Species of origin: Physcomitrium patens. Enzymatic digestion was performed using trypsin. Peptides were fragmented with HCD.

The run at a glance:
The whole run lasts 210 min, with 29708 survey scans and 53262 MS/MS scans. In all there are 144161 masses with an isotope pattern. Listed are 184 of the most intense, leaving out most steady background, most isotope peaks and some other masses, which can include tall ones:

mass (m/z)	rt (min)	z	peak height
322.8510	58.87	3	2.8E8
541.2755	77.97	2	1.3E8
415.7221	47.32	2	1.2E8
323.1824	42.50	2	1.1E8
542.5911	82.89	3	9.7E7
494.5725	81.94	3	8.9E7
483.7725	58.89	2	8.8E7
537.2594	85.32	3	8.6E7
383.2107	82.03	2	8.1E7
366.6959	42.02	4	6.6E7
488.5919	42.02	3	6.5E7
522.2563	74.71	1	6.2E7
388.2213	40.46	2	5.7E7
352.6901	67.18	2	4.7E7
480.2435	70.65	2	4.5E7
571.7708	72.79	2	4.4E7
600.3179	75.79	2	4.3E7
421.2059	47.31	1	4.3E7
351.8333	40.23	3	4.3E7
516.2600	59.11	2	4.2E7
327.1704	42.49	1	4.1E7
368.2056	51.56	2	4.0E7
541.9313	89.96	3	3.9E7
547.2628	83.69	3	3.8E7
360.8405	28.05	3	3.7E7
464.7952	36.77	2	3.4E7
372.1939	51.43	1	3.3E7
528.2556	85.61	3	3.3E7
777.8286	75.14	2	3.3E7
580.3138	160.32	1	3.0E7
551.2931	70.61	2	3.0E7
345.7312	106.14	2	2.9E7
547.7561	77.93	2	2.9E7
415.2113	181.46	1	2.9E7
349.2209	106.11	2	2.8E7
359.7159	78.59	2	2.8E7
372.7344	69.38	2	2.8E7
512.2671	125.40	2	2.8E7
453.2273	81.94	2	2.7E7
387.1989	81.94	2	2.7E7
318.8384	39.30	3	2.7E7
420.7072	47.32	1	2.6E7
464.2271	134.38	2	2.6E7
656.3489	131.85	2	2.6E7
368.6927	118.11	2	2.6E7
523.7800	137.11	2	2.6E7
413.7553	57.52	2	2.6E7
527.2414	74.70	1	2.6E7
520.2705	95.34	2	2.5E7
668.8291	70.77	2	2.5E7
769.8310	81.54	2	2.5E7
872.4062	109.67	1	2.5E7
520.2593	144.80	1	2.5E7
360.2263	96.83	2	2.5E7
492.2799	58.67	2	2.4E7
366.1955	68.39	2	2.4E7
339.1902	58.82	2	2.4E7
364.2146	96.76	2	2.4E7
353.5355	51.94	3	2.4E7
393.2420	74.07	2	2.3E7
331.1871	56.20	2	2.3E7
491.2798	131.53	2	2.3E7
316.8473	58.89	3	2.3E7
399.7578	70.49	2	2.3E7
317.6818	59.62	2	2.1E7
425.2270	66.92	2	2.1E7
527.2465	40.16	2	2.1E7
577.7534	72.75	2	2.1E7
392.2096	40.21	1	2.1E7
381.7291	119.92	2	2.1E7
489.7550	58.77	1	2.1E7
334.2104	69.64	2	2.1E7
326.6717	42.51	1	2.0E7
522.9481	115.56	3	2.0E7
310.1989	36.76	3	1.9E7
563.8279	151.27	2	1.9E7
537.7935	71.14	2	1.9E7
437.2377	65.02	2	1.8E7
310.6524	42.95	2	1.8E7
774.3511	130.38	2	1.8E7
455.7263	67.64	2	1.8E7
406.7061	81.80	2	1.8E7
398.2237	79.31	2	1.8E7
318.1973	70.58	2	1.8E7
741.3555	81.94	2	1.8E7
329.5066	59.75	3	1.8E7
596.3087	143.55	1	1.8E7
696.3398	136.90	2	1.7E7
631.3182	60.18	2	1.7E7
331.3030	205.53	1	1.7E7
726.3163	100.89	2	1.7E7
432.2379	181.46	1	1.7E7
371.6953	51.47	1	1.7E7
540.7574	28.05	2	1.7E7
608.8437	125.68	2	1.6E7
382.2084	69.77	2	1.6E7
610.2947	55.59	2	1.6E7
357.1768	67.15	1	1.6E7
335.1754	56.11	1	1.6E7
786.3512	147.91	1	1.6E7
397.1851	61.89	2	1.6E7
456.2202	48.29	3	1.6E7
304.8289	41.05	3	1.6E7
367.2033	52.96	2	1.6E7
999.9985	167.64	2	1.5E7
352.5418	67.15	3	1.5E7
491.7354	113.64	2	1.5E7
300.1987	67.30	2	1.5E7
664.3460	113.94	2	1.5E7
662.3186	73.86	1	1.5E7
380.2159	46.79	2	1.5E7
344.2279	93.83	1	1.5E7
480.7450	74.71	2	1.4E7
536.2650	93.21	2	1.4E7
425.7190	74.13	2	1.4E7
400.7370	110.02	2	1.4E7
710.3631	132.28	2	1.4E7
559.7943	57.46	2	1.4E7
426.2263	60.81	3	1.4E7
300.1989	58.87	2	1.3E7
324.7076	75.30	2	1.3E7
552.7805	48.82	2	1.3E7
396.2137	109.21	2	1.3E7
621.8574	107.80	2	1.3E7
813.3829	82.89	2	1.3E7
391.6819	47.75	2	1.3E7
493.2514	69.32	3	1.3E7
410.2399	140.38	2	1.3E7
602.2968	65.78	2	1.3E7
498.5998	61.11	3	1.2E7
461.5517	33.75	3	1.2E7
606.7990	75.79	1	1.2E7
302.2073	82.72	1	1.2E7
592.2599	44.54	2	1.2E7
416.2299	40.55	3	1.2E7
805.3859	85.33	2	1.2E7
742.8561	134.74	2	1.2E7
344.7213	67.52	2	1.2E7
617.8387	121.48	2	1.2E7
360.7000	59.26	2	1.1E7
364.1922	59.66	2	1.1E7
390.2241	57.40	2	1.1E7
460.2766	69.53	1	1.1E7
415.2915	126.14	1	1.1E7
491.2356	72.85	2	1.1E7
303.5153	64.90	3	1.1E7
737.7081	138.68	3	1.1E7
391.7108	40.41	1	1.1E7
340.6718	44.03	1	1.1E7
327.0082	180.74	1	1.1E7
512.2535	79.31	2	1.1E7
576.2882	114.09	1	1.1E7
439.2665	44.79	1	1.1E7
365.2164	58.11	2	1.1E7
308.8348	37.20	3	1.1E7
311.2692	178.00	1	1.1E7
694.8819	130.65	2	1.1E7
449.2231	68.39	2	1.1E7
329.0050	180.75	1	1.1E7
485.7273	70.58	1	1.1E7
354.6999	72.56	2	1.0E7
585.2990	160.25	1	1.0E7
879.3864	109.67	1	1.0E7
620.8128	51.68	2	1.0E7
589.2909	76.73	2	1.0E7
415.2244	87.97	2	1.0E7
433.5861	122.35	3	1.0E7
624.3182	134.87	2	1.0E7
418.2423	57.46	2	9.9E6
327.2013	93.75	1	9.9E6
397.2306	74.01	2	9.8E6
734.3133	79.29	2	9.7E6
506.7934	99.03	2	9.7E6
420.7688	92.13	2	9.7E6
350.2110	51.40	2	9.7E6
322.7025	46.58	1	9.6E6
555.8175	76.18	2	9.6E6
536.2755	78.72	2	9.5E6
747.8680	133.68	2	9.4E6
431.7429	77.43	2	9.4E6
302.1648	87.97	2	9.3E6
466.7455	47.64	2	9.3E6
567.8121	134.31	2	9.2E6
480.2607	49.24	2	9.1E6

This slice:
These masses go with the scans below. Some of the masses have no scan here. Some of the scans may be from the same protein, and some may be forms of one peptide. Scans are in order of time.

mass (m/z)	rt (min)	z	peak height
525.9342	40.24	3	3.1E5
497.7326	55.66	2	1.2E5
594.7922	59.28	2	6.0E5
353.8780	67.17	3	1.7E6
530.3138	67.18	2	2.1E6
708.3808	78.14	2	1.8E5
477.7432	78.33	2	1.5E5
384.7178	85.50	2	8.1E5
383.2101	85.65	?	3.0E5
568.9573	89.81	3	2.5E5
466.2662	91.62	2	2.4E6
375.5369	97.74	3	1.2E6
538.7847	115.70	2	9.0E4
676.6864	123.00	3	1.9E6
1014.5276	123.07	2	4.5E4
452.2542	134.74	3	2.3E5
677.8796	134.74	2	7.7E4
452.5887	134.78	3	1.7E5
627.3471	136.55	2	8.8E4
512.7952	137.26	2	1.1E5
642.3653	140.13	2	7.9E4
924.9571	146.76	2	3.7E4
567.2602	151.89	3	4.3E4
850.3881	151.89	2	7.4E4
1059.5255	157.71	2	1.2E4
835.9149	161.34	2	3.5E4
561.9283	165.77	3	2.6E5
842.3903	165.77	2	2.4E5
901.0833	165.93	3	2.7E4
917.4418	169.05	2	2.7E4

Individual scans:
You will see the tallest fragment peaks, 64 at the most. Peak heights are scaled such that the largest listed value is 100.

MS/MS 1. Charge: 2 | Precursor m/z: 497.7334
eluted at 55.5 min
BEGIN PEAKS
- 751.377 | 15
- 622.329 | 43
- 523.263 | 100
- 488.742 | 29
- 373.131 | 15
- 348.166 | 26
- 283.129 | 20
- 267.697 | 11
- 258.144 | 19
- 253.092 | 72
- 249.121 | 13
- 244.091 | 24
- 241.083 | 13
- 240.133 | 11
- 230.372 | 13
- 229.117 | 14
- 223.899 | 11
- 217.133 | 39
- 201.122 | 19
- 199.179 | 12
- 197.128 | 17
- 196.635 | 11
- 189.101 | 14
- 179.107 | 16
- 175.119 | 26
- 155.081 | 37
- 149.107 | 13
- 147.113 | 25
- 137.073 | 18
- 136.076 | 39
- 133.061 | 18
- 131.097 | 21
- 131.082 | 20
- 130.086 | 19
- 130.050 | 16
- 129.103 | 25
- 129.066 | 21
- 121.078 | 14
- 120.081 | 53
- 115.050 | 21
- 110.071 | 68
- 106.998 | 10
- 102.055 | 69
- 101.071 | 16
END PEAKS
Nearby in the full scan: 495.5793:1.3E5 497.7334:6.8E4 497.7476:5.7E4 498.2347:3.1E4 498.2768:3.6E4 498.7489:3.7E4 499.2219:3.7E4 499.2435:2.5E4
Ion assignments:
175.119	y1
523.263	y5
622.329	y6
751.377	y7
115.050	b2
244.091	b3
373.131	b4
102.055	Imm-E
120.081	Imm-F
Match: GGEEVGGSFR [0.99]

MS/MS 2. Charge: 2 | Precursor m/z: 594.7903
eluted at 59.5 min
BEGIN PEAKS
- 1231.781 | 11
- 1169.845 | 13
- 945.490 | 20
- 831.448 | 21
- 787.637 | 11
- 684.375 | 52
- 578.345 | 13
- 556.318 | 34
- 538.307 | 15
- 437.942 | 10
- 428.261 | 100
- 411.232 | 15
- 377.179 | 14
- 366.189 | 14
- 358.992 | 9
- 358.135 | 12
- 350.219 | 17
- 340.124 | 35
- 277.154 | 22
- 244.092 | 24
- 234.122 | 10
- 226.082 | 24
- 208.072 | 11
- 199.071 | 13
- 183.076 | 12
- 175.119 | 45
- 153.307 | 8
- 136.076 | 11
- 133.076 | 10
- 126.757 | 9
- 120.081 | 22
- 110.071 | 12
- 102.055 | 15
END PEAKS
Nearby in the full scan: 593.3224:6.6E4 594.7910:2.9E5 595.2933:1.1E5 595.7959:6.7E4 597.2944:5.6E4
Ion assignments:
175.119	y1
428.261	y4
556.318	y5
684.375	y6
831.448	y7
945.490	y8
244.092	b2
358.135	b3
411.232	y4-NH3
226.082	b2-H2O
340.124	b3-H2O
102.055	a1
120.081	Imm-F
Match: ENNFQQPGVR [0.99]

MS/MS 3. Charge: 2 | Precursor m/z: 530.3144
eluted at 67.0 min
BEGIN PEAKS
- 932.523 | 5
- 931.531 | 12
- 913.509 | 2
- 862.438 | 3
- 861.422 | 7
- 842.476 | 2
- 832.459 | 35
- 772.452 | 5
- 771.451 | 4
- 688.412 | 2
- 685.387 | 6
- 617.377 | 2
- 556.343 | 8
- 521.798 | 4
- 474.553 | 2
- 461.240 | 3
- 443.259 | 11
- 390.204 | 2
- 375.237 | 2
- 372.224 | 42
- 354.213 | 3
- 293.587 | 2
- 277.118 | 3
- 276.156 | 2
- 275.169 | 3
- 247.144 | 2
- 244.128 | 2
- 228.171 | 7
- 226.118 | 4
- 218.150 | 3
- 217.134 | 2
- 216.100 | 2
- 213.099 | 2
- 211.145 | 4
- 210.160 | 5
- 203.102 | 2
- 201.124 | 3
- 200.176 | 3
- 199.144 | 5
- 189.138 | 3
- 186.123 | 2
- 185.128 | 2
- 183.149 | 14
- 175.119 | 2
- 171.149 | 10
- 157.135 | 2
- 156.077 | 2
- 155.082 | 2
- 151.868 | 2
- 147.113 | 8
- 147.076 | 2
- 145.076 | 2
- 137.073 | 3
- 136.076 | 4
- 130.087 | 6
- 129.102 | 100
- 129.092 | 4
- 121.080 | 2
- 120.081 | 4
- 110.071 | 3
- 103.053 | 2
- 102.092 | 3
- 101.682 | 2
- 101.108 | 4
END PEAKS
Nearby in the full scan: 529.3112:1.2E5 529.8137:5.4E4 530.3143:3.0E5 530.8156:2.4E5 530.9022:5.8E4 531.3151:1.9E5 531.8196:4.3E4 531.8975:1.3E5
Ion assignments:
147.113	y1
218.150	y2
275.169	y3
372.224	y4
443.259	y5
556.343	y6
685.387	y7
832.459	y8
931.531	y9
228.171	b2
375.237	b3
617.377	b5
688.412	b6
842.476	b8
913.509	b9
129.102	y1-H2O
130.087	y1-NH3
201.124	y2-NH3
354.213	y4-H2O
210.160	b2-H2O
211.145	b2-NH3
101.108	a1
200.176	a2
521.798	p-NH3++
155.082	int(PG)
157.135	int(IA-CO)
185.128	int(IA)
226.118	int(APG)
247.144	int(VF)
277.118	int(FE)
390.204	int(FEI)
461.240	int(FEIA)
120.081	Imm-F
Match: KVFEIAPGAK [0.99]

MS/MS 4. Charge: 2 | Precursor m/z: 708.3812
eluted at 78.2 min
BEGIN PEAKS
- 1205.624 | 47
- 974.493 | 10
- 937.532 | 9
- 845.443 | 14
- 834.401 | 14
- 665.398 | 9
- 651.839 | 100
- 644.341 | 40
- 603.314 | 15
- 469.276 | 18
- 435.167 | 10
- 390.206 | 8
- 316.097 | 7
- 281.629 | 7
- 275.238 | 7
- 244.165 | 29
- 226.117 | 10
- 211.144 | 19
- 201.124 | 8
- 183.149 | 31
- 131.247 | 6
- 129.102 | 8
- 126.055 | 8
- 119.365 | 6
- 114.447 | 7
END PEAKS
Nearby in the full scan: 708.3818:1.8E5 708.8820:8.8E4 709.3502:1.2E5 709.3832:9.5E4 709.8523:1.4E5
Ion assignments:
244.165	y2
469.276	y4
665.398	y6
1205.624	y11
603.314	y11++
651.839	y12++
211.144	b2
129.102	y1-H2O
183.149	a2
226.117	int(QP)
Match: IPPEEGQPVPQPK [0.90]

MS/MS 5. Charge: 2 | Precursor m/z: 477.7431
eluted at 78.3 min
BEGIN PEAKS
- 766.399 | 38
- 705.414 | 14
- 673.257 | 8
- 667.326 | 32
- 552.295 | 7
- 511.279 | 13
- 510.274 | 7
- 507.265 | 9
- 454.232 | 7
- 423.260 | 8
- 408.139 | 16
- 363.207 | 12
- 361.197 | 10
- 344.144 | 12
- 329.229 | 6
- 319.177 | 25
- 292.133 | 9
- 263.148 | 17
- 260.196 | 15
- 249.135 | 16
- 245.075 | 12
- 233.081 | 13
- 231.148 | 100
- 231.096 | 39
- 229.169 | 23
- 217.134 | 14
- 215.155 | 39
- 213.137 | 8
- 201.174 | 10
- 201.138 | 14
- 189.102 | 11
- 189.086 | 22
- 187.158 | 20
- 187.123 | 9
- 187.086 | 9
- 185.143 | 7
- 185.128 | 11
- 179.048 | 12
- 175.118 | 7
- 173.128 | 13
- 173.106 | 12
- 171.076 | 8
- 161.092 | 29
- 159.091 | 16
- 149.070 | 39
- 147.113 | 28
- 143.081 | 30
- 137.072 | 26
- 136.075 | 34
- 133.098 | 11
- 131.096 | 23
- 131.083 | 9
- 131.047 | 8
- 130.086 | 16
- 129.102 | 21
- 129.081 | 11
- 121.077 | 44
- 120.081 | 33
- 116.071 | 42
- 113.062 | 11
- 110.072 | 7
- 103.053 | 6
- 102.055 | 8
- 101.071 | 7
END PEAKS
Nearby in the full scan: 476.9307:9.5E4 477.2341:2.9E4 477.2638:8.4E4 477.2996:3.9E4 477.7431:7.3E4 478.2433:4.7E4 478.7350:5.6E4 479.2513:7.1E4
Ion assignments:
147.113	y1
260.196	y2
423.260	y3
552.295	y4
667.326	y5
766.399	y6
189.086	b2
129.102	y1-H2O
130.086	y1-NH3
171.076	b2-H2O
161.092	a2
344.144	int(VDE)
408.139	int(DEY)
102.055	Imm-E
136.075	Imm-Y
Match: STVDEYIK [0.99]

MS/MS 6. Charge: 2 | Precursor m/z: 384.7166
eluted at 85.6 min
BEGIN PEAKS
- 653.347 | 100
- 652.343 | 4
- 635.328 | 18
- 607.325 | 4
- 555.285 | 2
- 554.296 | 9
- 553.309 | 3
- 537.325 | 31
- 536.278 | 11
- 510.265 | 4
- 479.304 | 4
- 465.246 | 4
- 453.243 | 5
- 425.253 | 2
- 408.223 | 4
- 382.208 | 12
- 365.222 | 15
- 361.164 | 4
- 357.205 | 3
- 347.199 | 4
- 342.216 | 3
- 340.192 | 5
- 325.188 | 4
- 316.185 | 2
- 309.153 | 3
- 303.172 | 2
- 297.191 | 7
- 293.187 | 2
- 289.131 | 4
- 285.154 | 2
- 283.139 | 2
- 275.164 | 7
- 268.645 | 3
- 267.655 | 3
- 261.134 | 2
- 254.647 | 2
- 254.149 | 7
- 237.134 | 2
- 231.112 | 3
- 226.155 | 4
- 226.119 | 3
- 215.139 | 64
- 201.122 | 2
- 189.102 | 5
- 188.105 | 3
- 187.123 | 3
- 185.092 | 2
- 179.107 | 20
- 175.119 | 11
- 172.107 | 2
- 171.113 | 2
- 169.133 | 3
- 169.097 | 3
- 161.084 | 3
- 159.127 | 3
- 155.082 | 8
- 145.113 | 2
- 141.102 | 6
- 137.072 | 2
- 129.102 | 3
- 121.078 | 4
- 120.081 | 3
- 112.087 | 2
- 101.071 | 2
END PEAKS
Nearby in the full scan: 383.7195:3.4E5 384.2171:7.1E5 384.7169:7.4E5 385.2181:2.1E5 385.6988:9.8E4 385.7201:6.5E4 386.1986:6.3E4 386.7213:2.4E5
Ion assignments:
215.139	y2
316.185	y3
169.097	b2
226.119	b3
325.188	b4
453.243	b5
554.296	b6
536.278	b6-H2O
141.102	a2
297.191	a4
425.253	a5
254.149	int(PGV)
285.154	int(GVQ)
382.208	int(PGVQ)
101.071	Imm-Q
Match: APGVQTPV [0.95]

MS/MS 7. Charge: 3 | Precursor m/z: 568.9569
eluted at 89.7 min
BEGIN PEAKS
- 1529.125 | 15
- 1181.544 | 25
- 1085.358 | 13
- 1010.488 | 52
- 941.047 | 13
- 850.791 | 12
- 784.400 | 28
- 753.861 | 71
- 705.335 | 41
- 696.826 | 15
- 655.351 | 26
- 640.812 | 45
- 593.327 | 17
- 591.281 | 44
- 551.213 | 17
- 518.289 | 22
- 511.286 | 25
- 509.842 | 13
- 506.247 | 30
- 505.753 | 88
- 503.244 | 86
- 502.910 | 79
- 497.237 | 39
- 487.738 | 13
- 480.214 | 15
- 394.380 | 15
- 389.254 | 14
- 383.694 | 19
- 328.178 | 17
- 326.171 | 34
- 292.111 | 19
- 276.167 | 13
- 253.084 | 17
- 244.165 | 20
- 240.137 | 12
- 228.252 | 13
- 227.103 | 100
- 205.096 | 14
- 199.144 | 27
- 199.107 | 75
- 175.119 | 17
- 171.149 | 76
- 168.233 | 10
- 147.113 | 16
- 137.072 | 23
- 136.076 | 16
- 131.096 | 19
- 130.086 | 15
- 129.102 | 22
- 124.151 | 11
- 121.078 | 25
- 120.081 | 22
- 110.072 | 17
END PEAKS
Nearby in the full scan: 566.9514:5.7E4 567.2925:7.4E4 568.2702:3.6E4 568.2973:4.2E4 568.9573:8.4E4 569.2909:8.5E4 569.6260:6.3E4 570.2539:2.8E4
Ion assignments:
175.119	y1
276.167	y2
389.254	y3
518.289	y4
655.351	y5
328.178	y5++
784.400	y6
1010.488	y8
505.753	y8++
1181.544	y10
591.281	y10++
640.812	y11++
705.335	y12++
753.861	y13++
502.910	y13+++
199.144	b2
383.694	y6-H2O++
497.237	y8-NH3++
696.826	y12-NH3++
171.149	a2
199.107	int(PE-CO)
227.103	int(PE)
326.171	int(VPE)
110.072	Imm-H
503.244	y13+++ isotope
Match: VVPEVGNPEEHELTR [0.99]

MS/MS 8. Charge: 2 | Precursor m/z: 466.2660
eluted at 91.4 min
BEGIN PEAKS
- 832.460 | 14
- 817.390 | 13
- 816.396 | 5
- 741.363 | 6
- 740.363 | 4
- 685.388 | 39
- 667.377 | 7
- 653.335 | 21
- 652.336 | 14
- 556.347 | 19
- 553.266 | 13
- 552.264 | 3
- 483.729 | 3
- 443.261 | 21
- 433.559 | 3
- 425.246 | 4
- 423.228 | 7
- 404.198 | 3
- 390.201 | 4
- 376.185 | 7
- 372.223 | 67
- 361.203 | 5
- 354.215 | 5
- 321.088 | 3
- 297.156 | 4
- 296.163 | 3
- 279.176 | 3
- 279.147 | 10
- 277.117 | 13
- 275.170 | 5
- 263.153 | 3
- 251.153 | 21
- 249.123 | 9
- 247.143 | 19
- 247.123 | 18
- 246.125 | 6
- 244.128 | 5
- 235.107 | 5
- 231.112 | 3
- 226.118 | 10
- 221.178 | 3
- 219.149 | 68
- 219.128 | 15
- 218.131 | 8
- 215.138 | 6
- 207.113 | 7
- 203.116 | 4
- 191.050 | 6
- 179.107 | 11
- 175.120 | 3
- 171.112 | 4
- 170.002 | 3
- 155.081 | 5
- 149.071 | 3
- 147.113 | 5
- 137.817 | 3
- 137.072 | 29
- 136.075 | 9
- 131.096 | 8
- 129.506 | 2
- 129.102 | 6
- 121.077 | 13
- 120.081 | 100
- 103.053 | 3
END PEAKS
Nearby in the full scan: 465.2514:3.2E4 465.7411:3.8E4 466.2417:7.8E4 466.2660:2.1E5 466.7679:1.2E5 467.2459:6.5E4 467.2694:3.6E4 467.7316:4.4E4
Compared with scan 3, the neutral mass is about 128.10 Da lighter. The peaks in common include scan 3's y1, y3, y4, y5, y6, y7 and y8. Moved by the same mass: scan 3's b3 to 247.143 (b2 here).
Ion assignments:
147.113	y1
275.170	y3
372.223	y4
443.261	y5
556.347	y6
685.388	y7
832.460	y8
247.143	b2
376.185	b3
129.102	y1-H2O
354.215	y4-H2O
667.377	y7-H2O
219.149	a2
155.081	int(PG)
226.118	int(APG)
249.123	int(FE-CO)
277.117	int(FE)
297.156	int(APGA)
390.201	int(FEI)
120.081	Imm-F
Match: VFEIAPGAK [0.99]

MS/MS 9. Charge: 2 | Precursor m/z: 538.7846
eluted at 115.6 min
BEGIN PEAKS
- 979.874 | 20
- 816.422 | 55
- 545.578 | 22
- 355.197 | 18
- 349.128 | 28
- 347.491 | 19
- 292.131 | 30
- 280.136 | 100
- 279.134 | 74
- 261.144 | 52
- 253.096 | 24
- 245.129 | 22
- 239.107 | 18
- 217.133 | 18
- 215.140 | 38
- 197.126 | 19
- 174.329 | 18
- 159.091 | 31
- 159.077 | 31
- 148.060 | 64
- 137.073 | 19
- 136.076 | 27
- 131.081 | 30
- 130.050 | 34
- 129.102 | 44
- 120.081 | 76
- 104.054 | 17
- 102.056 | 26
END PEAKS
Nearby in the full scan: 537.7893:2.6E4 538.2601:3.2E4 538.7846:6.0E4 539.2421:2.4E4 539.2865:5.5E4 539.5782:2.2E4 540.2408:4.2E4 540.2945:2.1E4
Ion assignments:
148.060	y1
261.144	y2
816.422	b7
130.050	y1-H2O
102.056	Imm-E
159.091	Imm-W
Match: KEAWTSLLE [0.90]

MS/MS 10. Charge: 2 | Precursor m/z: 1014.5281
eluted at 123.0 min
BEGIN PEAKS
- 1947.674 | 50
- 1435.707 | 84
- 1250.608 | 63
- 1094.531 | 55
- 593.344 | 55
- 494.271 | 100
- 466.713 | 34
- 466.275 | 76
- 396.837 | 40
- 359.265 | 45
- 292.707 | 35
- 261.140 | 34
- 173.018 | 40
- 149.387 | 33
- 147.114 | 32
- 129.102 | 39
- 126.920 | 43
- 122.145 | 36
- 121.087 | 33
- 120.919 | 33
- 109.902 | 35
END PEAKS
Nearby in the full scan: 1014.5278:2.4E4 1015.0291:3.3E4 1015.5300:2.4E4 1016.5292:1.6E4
Ion assignments:
147.114	y1
359.265	y3
1094.531	y9
1250.608	y11
1435.707	y13
494.271	b5
593.344	b6
129.102	y1-H2O
466.275	a5
Match: LAATHVNAGVTDDQFEIVK [0.90]

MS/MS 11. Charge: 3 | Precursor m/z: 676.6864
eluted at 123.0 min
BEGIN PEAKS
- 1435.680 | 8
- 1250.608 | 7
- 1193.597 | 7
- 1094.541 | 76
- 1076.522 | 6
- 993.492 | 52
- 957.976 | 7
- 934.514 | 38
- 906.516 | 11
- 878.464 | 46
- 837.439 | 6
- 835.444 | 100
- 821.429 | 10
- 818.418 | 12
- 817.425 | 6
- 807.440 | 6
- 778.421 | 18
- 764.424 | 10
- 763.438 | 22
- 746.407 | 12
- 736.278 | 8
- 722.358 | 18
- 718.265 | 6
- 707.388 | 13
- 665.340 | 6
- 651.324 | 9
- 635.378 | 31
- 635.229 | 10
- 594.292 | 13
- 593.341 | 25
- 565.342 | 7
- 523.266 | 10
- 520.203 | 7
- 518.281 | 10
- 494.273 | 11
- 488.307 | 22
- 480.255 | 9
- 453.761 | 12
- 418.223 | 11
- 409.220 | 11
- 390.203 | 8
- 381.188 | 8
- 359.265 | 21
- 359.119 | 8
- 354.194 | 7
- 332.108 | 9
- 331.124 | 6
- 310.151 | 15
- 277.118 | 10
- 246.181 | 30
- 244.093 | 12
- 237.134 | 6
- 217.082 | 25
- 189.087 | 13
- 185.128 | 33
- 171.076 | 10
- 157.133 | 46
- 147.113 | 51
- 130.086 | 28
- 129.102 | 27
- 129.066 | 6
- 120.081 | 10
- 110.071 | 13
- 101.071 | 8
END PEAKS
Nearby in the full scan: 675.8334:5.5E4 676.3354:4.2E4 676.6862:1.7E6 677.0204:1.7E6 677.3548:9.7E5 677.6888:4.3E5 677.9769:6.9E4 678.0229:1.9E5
Same neutral mass as scan 10, in a different charge state and at about the same time. The peaks in common include scan 10's b5, b6, y1, y3, y9 and y11.
Ion assignments:
147.113	y1
246.181	y2
359.265	y3
488.307	y4
635.378	y5
763.438	y6
878.464	y7
993.492	y8
1094.541	y9
1193.597	y10
1250.608	y11
957.976	y18++
185.128	b2
494.273	b5
593.341	b6
707.388	b7
354.194	b7++
778.421	b8
835.444	b9
418.223	b9++
934.514	b10
518.281	b11++
129.102	y1-H2O
130.086	y1-NH3
746.407	y6-NH3
1076.522	y9-H2O
817.425	b9-H2O
818.418	b9-NH3
409.220	b9-H2O++
157.133	a2
565.342	a6
906.516	a10
129.066	int(AG)
189.087	int(TD-CO)
217.082	int(TD)
237.134	int(HV)
244.093	int(DQ)
277.118	int(FE)
310.151	int(ATH)
332.108	int(TDD)
359.119	int(DDQ)
381.188	int(AATH)
390.203	int(FEI)
520.203	int(DQFE)
101.071	Imm-Q
110.071	Imm-H
120.081	Imm-F
Match: LAATHVNAGVTDDQFEIVK [0.99]

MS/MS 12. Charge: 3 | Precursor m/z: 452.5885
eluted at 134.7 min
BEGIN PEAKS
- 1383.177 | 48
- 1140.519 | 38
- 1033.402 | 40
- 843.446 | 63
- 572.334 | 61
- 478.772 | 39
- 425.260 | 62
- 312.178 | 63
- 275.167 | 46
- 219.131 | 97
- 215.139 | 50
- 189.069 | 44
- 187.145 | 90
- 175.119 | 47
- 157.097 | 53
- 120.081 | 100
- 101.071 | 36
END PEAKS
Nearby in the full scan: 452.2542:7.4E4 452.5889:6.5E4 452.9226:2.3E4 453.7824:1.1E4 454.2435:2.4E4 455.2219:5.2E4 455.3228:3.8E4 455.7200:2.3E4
Ion assignments:
175.119	y1
312.178	y2
425.260	y3
572.334	y4
843.446	y7
478.772	y8++
157.097	a2
187.145	int(TI-CO)
215.139	int(TI)
120.081	Imm-F
Match: SPTIIGDVFIHR isolated at M+1 [0.99]

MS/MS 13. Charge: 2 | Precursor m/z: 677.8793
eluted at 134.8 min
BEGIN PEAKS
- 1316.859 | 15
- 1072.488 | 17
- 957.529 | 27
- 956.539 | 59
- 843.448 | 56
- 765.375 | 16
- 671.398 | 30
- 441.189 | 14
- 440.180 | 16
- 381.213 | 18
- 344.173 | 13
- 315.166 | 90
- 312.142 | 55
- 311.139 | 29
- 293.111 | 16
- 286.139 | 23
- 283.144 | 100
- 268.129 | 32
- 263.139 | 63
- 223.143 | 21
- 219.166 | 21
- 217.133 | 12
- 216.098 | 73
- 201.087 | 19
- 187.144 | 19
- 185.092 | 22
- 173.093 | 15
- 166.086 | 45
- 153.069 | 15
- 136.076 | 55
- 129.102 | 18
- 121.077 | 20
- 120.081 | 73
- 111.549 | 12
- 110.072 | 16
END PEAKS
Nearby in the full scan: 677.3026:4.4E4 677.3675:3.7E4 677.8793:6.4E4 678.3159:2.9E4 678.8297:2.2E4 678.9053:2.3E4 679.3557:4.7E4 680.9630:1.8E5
Ion assignments:
671.398	y5
843.448	y7
956.539	y8
185.092	b2
286.139	b3
268.129	b3-H2O
381.213	b4-H2O
110.072	Imm-H
120.081	Imm-F
Match: SPTIIGDVFIHR [0.90]

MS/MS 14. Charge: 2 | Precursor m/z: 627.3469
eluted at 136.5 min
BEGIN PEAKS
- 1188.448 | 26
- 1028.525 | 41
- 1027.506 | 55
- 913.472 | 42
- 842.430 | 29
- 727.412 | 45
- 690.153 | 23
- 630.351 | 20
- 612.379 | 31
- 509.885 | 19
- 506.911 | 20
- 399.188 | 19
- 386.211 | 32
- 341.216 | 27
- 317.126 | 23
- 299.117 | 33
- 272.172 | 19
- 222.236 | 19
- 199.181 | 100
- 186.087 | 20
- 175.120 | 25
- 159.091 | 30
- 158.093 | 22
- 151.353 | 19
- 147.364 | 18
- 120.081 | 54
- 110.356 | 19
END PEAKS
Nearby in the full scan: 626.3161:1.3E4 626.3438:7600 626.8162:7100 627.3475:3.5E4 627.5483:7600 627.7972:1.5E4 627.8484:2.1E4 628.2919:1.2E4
Ion assignments:
175.120	y1
272.172	y2
386.211	y3
612.379	y5
727.412	y6
842.430	y7
913.472	y8
1027.506	y9
341.216	b3
158.093	y1-NH3
199.181	a2
186.087	int(NA)
Match: LLNADDLINPR [0.99]

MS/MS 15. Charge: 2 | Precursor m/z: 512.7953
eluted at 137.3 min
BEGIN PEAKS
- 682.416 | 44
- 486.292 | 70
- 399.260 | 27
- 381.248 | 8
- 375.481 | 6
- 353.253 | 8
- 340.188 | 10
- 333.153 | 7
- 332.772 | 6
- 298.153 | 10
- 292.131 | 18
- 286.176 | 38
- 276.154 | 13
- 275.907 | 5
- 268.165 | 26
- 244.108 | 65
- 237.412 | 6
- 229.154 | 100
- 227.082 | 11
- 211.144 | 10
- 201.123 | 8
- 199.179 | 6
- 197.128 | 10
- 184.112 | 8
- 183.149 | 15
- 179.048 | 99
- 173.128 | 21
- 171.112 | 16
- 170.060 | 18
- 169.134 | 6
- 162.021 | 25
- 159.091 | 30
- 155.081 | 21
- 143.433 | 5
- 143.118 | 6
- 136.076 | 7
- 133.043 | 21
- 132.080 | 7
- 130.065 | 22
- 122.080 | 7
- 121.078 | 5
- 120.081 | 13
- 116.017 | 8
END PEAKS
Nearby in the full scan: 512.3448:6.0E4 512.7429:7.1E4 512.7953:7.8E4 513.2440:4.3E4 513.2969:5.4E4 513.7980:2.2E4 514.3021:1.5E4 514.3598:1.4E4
Ion assignments:
276.154	y2
486.292	y4
682.416	y6
244.108	b2
340.188	int(PLE)
159.091	Imm-W
Match: WGVPVPLEK [0.98]

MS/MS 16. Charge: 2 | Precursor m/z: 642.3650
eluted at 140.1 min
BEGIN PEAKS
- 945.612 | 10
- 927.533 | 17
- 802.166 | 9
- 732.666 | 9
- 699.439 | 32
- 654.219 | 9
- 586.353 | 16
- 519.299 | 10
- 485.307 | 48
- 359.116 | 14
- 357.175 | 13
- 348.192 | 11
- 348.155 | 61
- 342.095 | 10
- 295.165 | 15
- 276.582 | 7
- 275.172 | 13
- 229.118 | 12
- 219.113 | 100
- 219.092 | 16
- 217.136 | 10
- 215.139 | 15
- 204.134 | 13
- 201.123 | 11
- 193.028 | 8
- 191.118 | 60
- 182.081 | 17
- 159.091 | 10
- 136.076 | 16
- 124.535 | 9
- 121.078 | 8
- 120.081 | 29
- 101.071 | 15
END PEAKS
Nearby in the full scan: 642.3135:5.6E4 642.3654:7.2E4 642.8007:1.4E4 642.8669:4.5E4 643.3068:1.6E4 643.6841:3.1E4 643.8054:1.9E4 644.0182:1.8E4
Ion assignments:
204.134	y2
275.172	y3
485.307	y5
586.353	y6
699.439	y7
229.118	b2
357.175	b3
519.299	y10-H2O++
201.123	a2
359.116	int(DQD)
101.071	Imm-Q
Match: LDQDILTPLAGK [0.99]

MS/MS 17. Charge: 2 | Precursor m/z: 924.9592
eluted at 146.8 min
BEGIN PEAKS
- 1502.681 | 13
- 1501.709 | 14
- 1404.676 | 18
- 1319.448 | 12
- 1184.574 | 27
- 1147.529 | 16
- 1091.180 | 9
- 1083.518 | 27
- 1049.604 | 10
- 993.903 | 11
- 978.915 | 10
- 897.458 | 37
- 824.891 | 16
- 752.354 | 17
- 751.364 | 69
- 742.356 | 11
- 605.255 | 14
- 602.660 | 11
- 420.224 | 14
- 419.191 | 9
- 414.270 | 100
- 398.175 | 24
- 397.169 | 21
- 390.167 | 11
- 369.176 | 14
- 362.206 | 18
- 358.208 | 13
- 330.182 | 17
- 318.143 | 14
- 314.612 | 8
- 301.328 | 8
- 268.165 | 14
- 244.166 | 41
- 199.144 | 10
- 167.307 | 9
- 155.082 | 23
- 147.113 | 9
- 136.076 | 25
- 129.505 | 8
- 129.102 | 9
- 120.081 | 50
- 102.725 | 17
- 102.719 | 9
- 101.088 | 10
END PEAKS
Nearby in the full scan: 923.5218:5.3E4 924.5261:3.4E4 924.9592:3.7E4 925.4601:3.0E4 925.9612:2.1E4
Ion assignments:
147.113	y1
244.166	y2
358.208	y3
897.458	y8
1083.518	y10
1184.574	y11
1404.676	y13
1501.709	y14
751.364	y14++
824.891	y15++
129.102	y1-H2O
742.356	y14-H2O++
330.182	b3-H2O
155.082	int(PG)
318.143	int(PGY)
419.191	int(PGYT)
605.255	int(PGYTGE)
120.081	Imm-F
136.076	Imm-Y
Match: VTFPGYTGEPDDVLNPK [0.99]

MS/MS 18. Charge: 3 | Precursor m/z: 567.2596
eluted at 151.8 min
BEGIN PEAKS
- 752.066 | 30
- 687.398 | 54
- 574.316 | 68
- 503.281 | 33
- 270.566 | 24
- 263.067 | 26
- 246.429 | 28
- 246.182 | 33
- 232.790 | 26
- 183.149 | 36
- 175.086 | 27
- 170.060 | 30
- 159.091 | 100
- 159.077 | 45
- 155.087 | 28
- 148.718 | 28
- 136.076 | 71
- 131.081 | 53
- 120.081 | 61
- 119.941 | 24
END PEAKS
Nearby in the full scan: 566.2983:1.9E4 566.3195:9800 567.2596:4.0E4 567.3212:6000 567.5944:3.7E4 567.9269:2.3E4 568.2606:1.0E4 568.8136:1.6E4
Ion assignments:
246.182	y2
503.281	y4
574.316	y5
687.398	y6
159.077	b2
131.081	a2
263.067	int(DM[+15.9949])
136.076	Imm-Y
159.091	Imm-W
Match: SAWGDAYDM[+15.9949]LAEQVK [0.90]

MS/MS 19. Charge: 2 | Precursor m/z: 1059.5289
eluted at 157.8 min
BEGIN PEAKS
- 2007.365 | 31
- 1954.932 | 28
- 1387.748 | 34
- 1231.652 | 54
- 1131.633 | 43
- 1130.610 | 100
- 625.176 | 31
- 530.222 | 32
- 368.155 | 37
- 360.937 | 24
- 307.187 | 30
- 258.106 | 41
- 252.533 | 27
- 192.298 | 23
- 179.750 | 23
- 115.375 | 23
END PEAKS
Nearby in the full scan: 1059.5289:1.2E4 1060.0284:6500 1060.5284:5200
Ion assignments:
1130.610	y10
1231.652	y11
1387.748	y13
258.106	b2
368.155	b3-H2O
Match: EQQESEGVTPGEDVFVVLR [0.60]; or anything else [0.40]

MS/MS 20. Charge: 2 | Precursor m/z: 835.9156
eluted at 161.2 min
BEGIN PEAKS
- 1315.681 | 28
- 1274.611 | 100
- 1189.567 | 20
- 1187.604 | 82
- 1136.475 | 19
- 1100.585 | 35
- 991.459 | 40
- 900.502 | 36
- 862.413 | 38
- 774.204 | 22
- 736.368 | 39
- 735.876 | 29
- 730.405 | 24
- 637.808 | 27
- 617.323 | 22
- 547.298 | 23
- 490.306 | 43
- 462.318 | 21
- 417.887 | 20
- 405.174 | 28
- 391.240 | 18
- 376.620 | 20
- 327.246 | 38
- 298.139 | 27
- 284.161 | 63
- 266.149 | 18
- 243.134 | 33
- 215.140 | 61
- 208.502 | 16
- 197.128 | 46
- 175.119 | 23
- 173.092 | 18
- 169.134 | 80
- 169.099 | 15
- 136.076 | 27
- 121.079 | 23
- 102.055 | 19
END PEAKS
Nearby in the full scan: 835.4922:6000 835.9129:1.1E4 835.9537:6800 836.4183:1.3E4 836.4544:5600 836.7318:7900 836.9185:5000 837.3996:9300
Ion assignments:
175.119	y1
547.298	y4
862.413	y6
991.459	y7
1274.611	y10
637.808	y10++
735.876	y12++
298.139	b3
173.092	a2
266.149	int(PVS-H2O)
284.161	int(PVS)
102.055	Imm-E
Match: AEPVSPVEWESWVR [0.99]
Apparently also in the isolation window: EILSQAEGLIVIDDR (2+), giving b2 243.134, y3 405.174, y5 617.323, y6 730.405, y10 1100.585, y12 1315.681

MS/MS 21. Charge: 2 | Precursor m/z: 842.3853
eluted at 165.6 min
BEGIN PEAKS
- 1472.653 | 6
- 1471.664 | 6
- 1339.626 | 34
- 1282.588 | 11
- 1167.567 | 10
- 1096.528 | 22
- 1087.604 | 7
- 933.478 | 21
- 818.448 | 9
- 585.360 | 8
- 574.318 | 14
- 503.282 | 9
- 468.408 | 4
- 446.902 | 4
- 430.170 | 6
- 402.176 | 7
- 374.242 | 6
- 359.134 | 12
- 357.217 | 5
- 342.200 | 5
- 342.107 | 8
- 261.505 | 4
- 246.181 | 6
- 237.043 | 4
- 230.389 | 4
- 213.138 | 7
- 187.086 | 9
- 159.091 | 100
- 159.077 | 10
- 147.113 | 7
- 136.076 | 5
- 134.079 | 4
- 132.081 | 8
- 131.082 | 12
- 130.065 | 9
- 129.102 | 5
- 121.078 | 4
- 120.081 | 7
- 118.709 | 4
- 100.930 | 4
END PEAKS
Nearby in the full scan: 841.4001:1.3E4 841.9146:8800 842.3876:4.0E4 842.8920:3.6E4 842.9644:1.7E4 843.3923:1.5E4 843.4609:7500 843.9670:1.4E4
Compared with scan 18, the neutral mass is about 16.00 Da lighter. Shared peaks include that scan's b2, y2, y4 and y5.
Ion assignments:
147.113	y1
246.181	y2
374.242	y3
503.282	y4
574.318	y5
818.448	y7
933.478	y8
1096.528	y9
1167.567	y10
1282.588	y11
1339.626	y12
159.077	b2
402.176	b4
129.102	y1-H2O
357.217	y3-NH3
131.082	a2
359.134	int(WGD)
430.170	int(AWGD)
136.076	Imm-Y
159.091	Imm-W
Match: SAWGDAYDMLAEQVK [0.99]

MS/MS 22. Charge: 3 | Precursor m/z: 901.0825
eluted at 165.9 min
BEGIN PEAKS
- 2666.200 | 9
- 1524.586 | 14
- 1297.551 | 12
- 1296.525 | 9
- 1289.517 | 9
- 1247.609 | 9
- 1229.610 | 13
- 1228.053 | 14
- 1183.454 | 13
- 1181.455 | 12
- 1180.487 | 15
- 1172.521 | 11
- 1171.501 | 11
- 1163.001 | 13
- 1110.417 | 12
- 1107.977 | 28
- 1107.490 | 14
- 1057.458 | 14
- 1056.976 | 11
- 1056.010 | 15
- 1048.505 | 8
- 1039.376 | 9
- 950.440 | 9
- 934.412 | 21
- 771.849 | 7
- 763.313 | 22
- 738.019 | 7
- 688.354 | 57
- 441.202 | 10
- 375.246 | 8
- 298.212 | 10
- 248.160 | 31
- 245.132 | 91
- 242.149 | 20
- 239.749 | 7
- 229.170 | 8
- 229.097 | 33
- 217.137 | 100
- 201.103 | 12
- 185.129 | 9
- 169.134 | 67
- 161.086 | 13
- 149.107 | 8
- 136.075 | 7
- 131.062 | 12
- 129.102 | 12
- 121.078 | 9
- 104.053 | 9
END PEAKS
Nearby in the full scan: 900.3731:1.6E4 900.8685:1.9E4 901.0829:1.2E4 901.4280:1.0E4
Ion assignments:
248.160	y2
688.354	y6
950.440	y8
934.412	y16++
1056.976	y18++
1107.490	y19++
1171.501	y20++
1228.053	y21++
245.132	b2
129.102	y1-H2O
1163.001	y20-NH3++
217.137	a2
242.149	int(IQ)
441.202	int(DPLD)
104.053	Imm-M
Match: LMIQTMNPADEDKFDFDPLDDTK isolated at M+2 [0.90]

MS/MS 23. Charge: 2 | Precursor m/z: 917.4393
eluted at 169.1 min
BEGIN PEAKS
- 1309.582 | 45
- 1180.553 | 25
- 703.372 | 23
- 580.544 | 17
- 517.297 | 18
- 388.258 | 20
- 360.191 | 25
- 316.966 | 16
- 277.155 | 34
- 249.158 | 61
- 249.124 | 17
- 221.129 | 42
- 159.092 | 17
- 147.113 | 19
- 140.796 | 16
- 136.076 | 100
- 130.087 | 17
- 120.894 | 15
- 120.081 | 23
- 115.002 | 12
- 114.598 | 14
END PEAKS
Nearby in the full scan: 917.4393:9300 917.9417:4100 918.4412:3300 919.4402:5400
Ion assignments:
147.113	y1
388.258	y3
517.297	y4
703.372	y5
1180.553	y9
1309.582	y10
277.155	b2
130.087	y1-NH3
360.191	b3-H2O
249.158	a2
221.129	int(TF-CO)
249.124	int(TF)
120.081	Imm-F
136.076	Imm-Y
159.092	Imm-W
Match: LYTFETNDFWEQIK [0.99]

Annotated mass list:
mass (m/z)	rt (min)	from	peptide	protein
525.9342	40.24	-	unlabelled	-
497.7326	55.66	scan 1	GGEEVGGSFR	Protein LOW PSII ACCUMULATION 1, chloroplastic (A9SDQ5)
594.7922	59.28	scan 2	ENNFQQPGVR	a variant or close relative of Catalase (A9U1M6)
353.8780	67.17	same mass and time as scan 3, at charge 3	KVFEIAPGAK	GLB0
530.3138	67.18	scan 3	KVFEIAPGAK	GLB0
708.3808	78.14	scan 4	IPPEEGQPVPQPK	Glycosyltransferase (A0A2K1JHW0)
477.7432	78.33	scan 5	STVDEYIK	methionine--tRNA ligase (A9SRC9)
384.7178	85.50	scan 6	APGVQTPV	Catalase (A9U1M6)
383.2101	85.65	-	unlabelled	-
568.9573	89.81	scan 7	VVPEVGNPEEHELTR	methionine--tRNA ligase (A9SRC9)
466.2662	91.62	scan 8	VFEIAPGAK	GLB0
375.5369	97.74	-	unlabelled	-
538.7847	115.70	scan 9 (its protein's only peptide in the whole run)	KEAWTSLLE	AP2/ERF domain-containing protein (A0A2K1J914) (rests on one peptide)
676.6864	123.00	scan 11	LAATHVNAGVTDDQFEIVK	GLB0
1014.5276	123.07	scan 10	LAATHVNAGVTDDQFEIVK	GLB0
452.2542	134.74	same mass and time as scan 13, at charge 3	SPTIIGDVFIHR	Nucleotidyl transferase domain-containing protein (A9RGJ6)
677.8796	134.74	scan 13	SPTIIGDVFIHR	Nucleotidyl transferase domain-containing protein (A9RGJ6)
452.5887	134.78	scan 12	SPTIIGDVFIHR isolated at M+1	Nucleotidyl transferase domain-containing protein (A9RGJ6)
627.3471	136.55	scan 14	LLNADDLINPR	methionine--tRNA ligase (A9SRC9)
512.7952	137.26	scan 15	WGVPVPLEK	methionine--tRNA ligase (A9SRC9)
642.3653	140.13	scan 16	LDQDILTPLAGK	Nucleotidyl transferase domain-containing protein (A9RGJ6)
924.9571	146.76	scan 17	VTFPGYTGEPDDVLNPK	methionine--tRNA ligase (A9SRC9)
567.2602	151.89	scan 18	SAWGDAYDM[+15.9949]LAEQVK	GLB0
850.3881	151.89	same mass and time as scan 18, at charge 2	SAWGDAYDM[+15.9949]LAEQVK	GLB0
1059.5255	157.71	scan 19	EQQESEGVTPGEDVFVVLR (uncertain)	Protein LOW PSII ACCUMULATION 1, chloroplastic (A9SDQ5), if the peptide is right
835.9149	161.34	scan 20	AEPVSPVEWESWVR	Protein LOW PSII ACCUMULATION 1, chloroplastic (A9SDQ5)
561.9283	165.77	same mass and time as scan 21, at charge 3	SAWGDAYDMLAEQVK	GLB0
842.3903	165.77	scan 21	SAWGDAYDMLAEQVK	GLB0
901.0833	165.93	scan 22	LMIQTMNPADEDKFDFDPLDDTK isolated at M+2	a variant or close relative of Catalase (A9U1M6)
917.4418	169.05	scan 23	LYTFETNDFWEQIK	Nucleotidyl transferase domain-containing protein (A9RGJ6)

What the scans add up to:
- Scans 1 and 20: 2 peptides of Protein LOW PSII ACCUMULATION 1, chloroplastic (LOC112294883, A9SDQ5). These scans cover residues 186-195 and 392-405 of its 458 residues. Scan 19 may belong here too.
- Scans 2, 6 and 22: 3 peptides of Catalase (LOC112275088, A9U1M6) or of its close relatives.
- Scans 3, 8, 10, 11, 18 and 21: 4 peptides of Anaerobic nitrite reductase GLB0 (GLB0, Q9M630). These scans cover residues 53-62, 115-133 and 154-168 of its 180 residues.
- Scans 5, 7, 14, 15 and 17: 5 peptides of methionine--tRNA ligase (LOC112290506, A9SRC9). These scans cover residues 187-197, 264-272, 436-450, 458-465 and 751-767 of its 811 residues.
- Scans 12, 13, 16 and 23: 3 peptides of Nucleotidyl transferase domain-containing protein (LOC112285935, A9RGJ6). These scans cover residues 246-257, 260-273 and 305-316 of its 426 residues.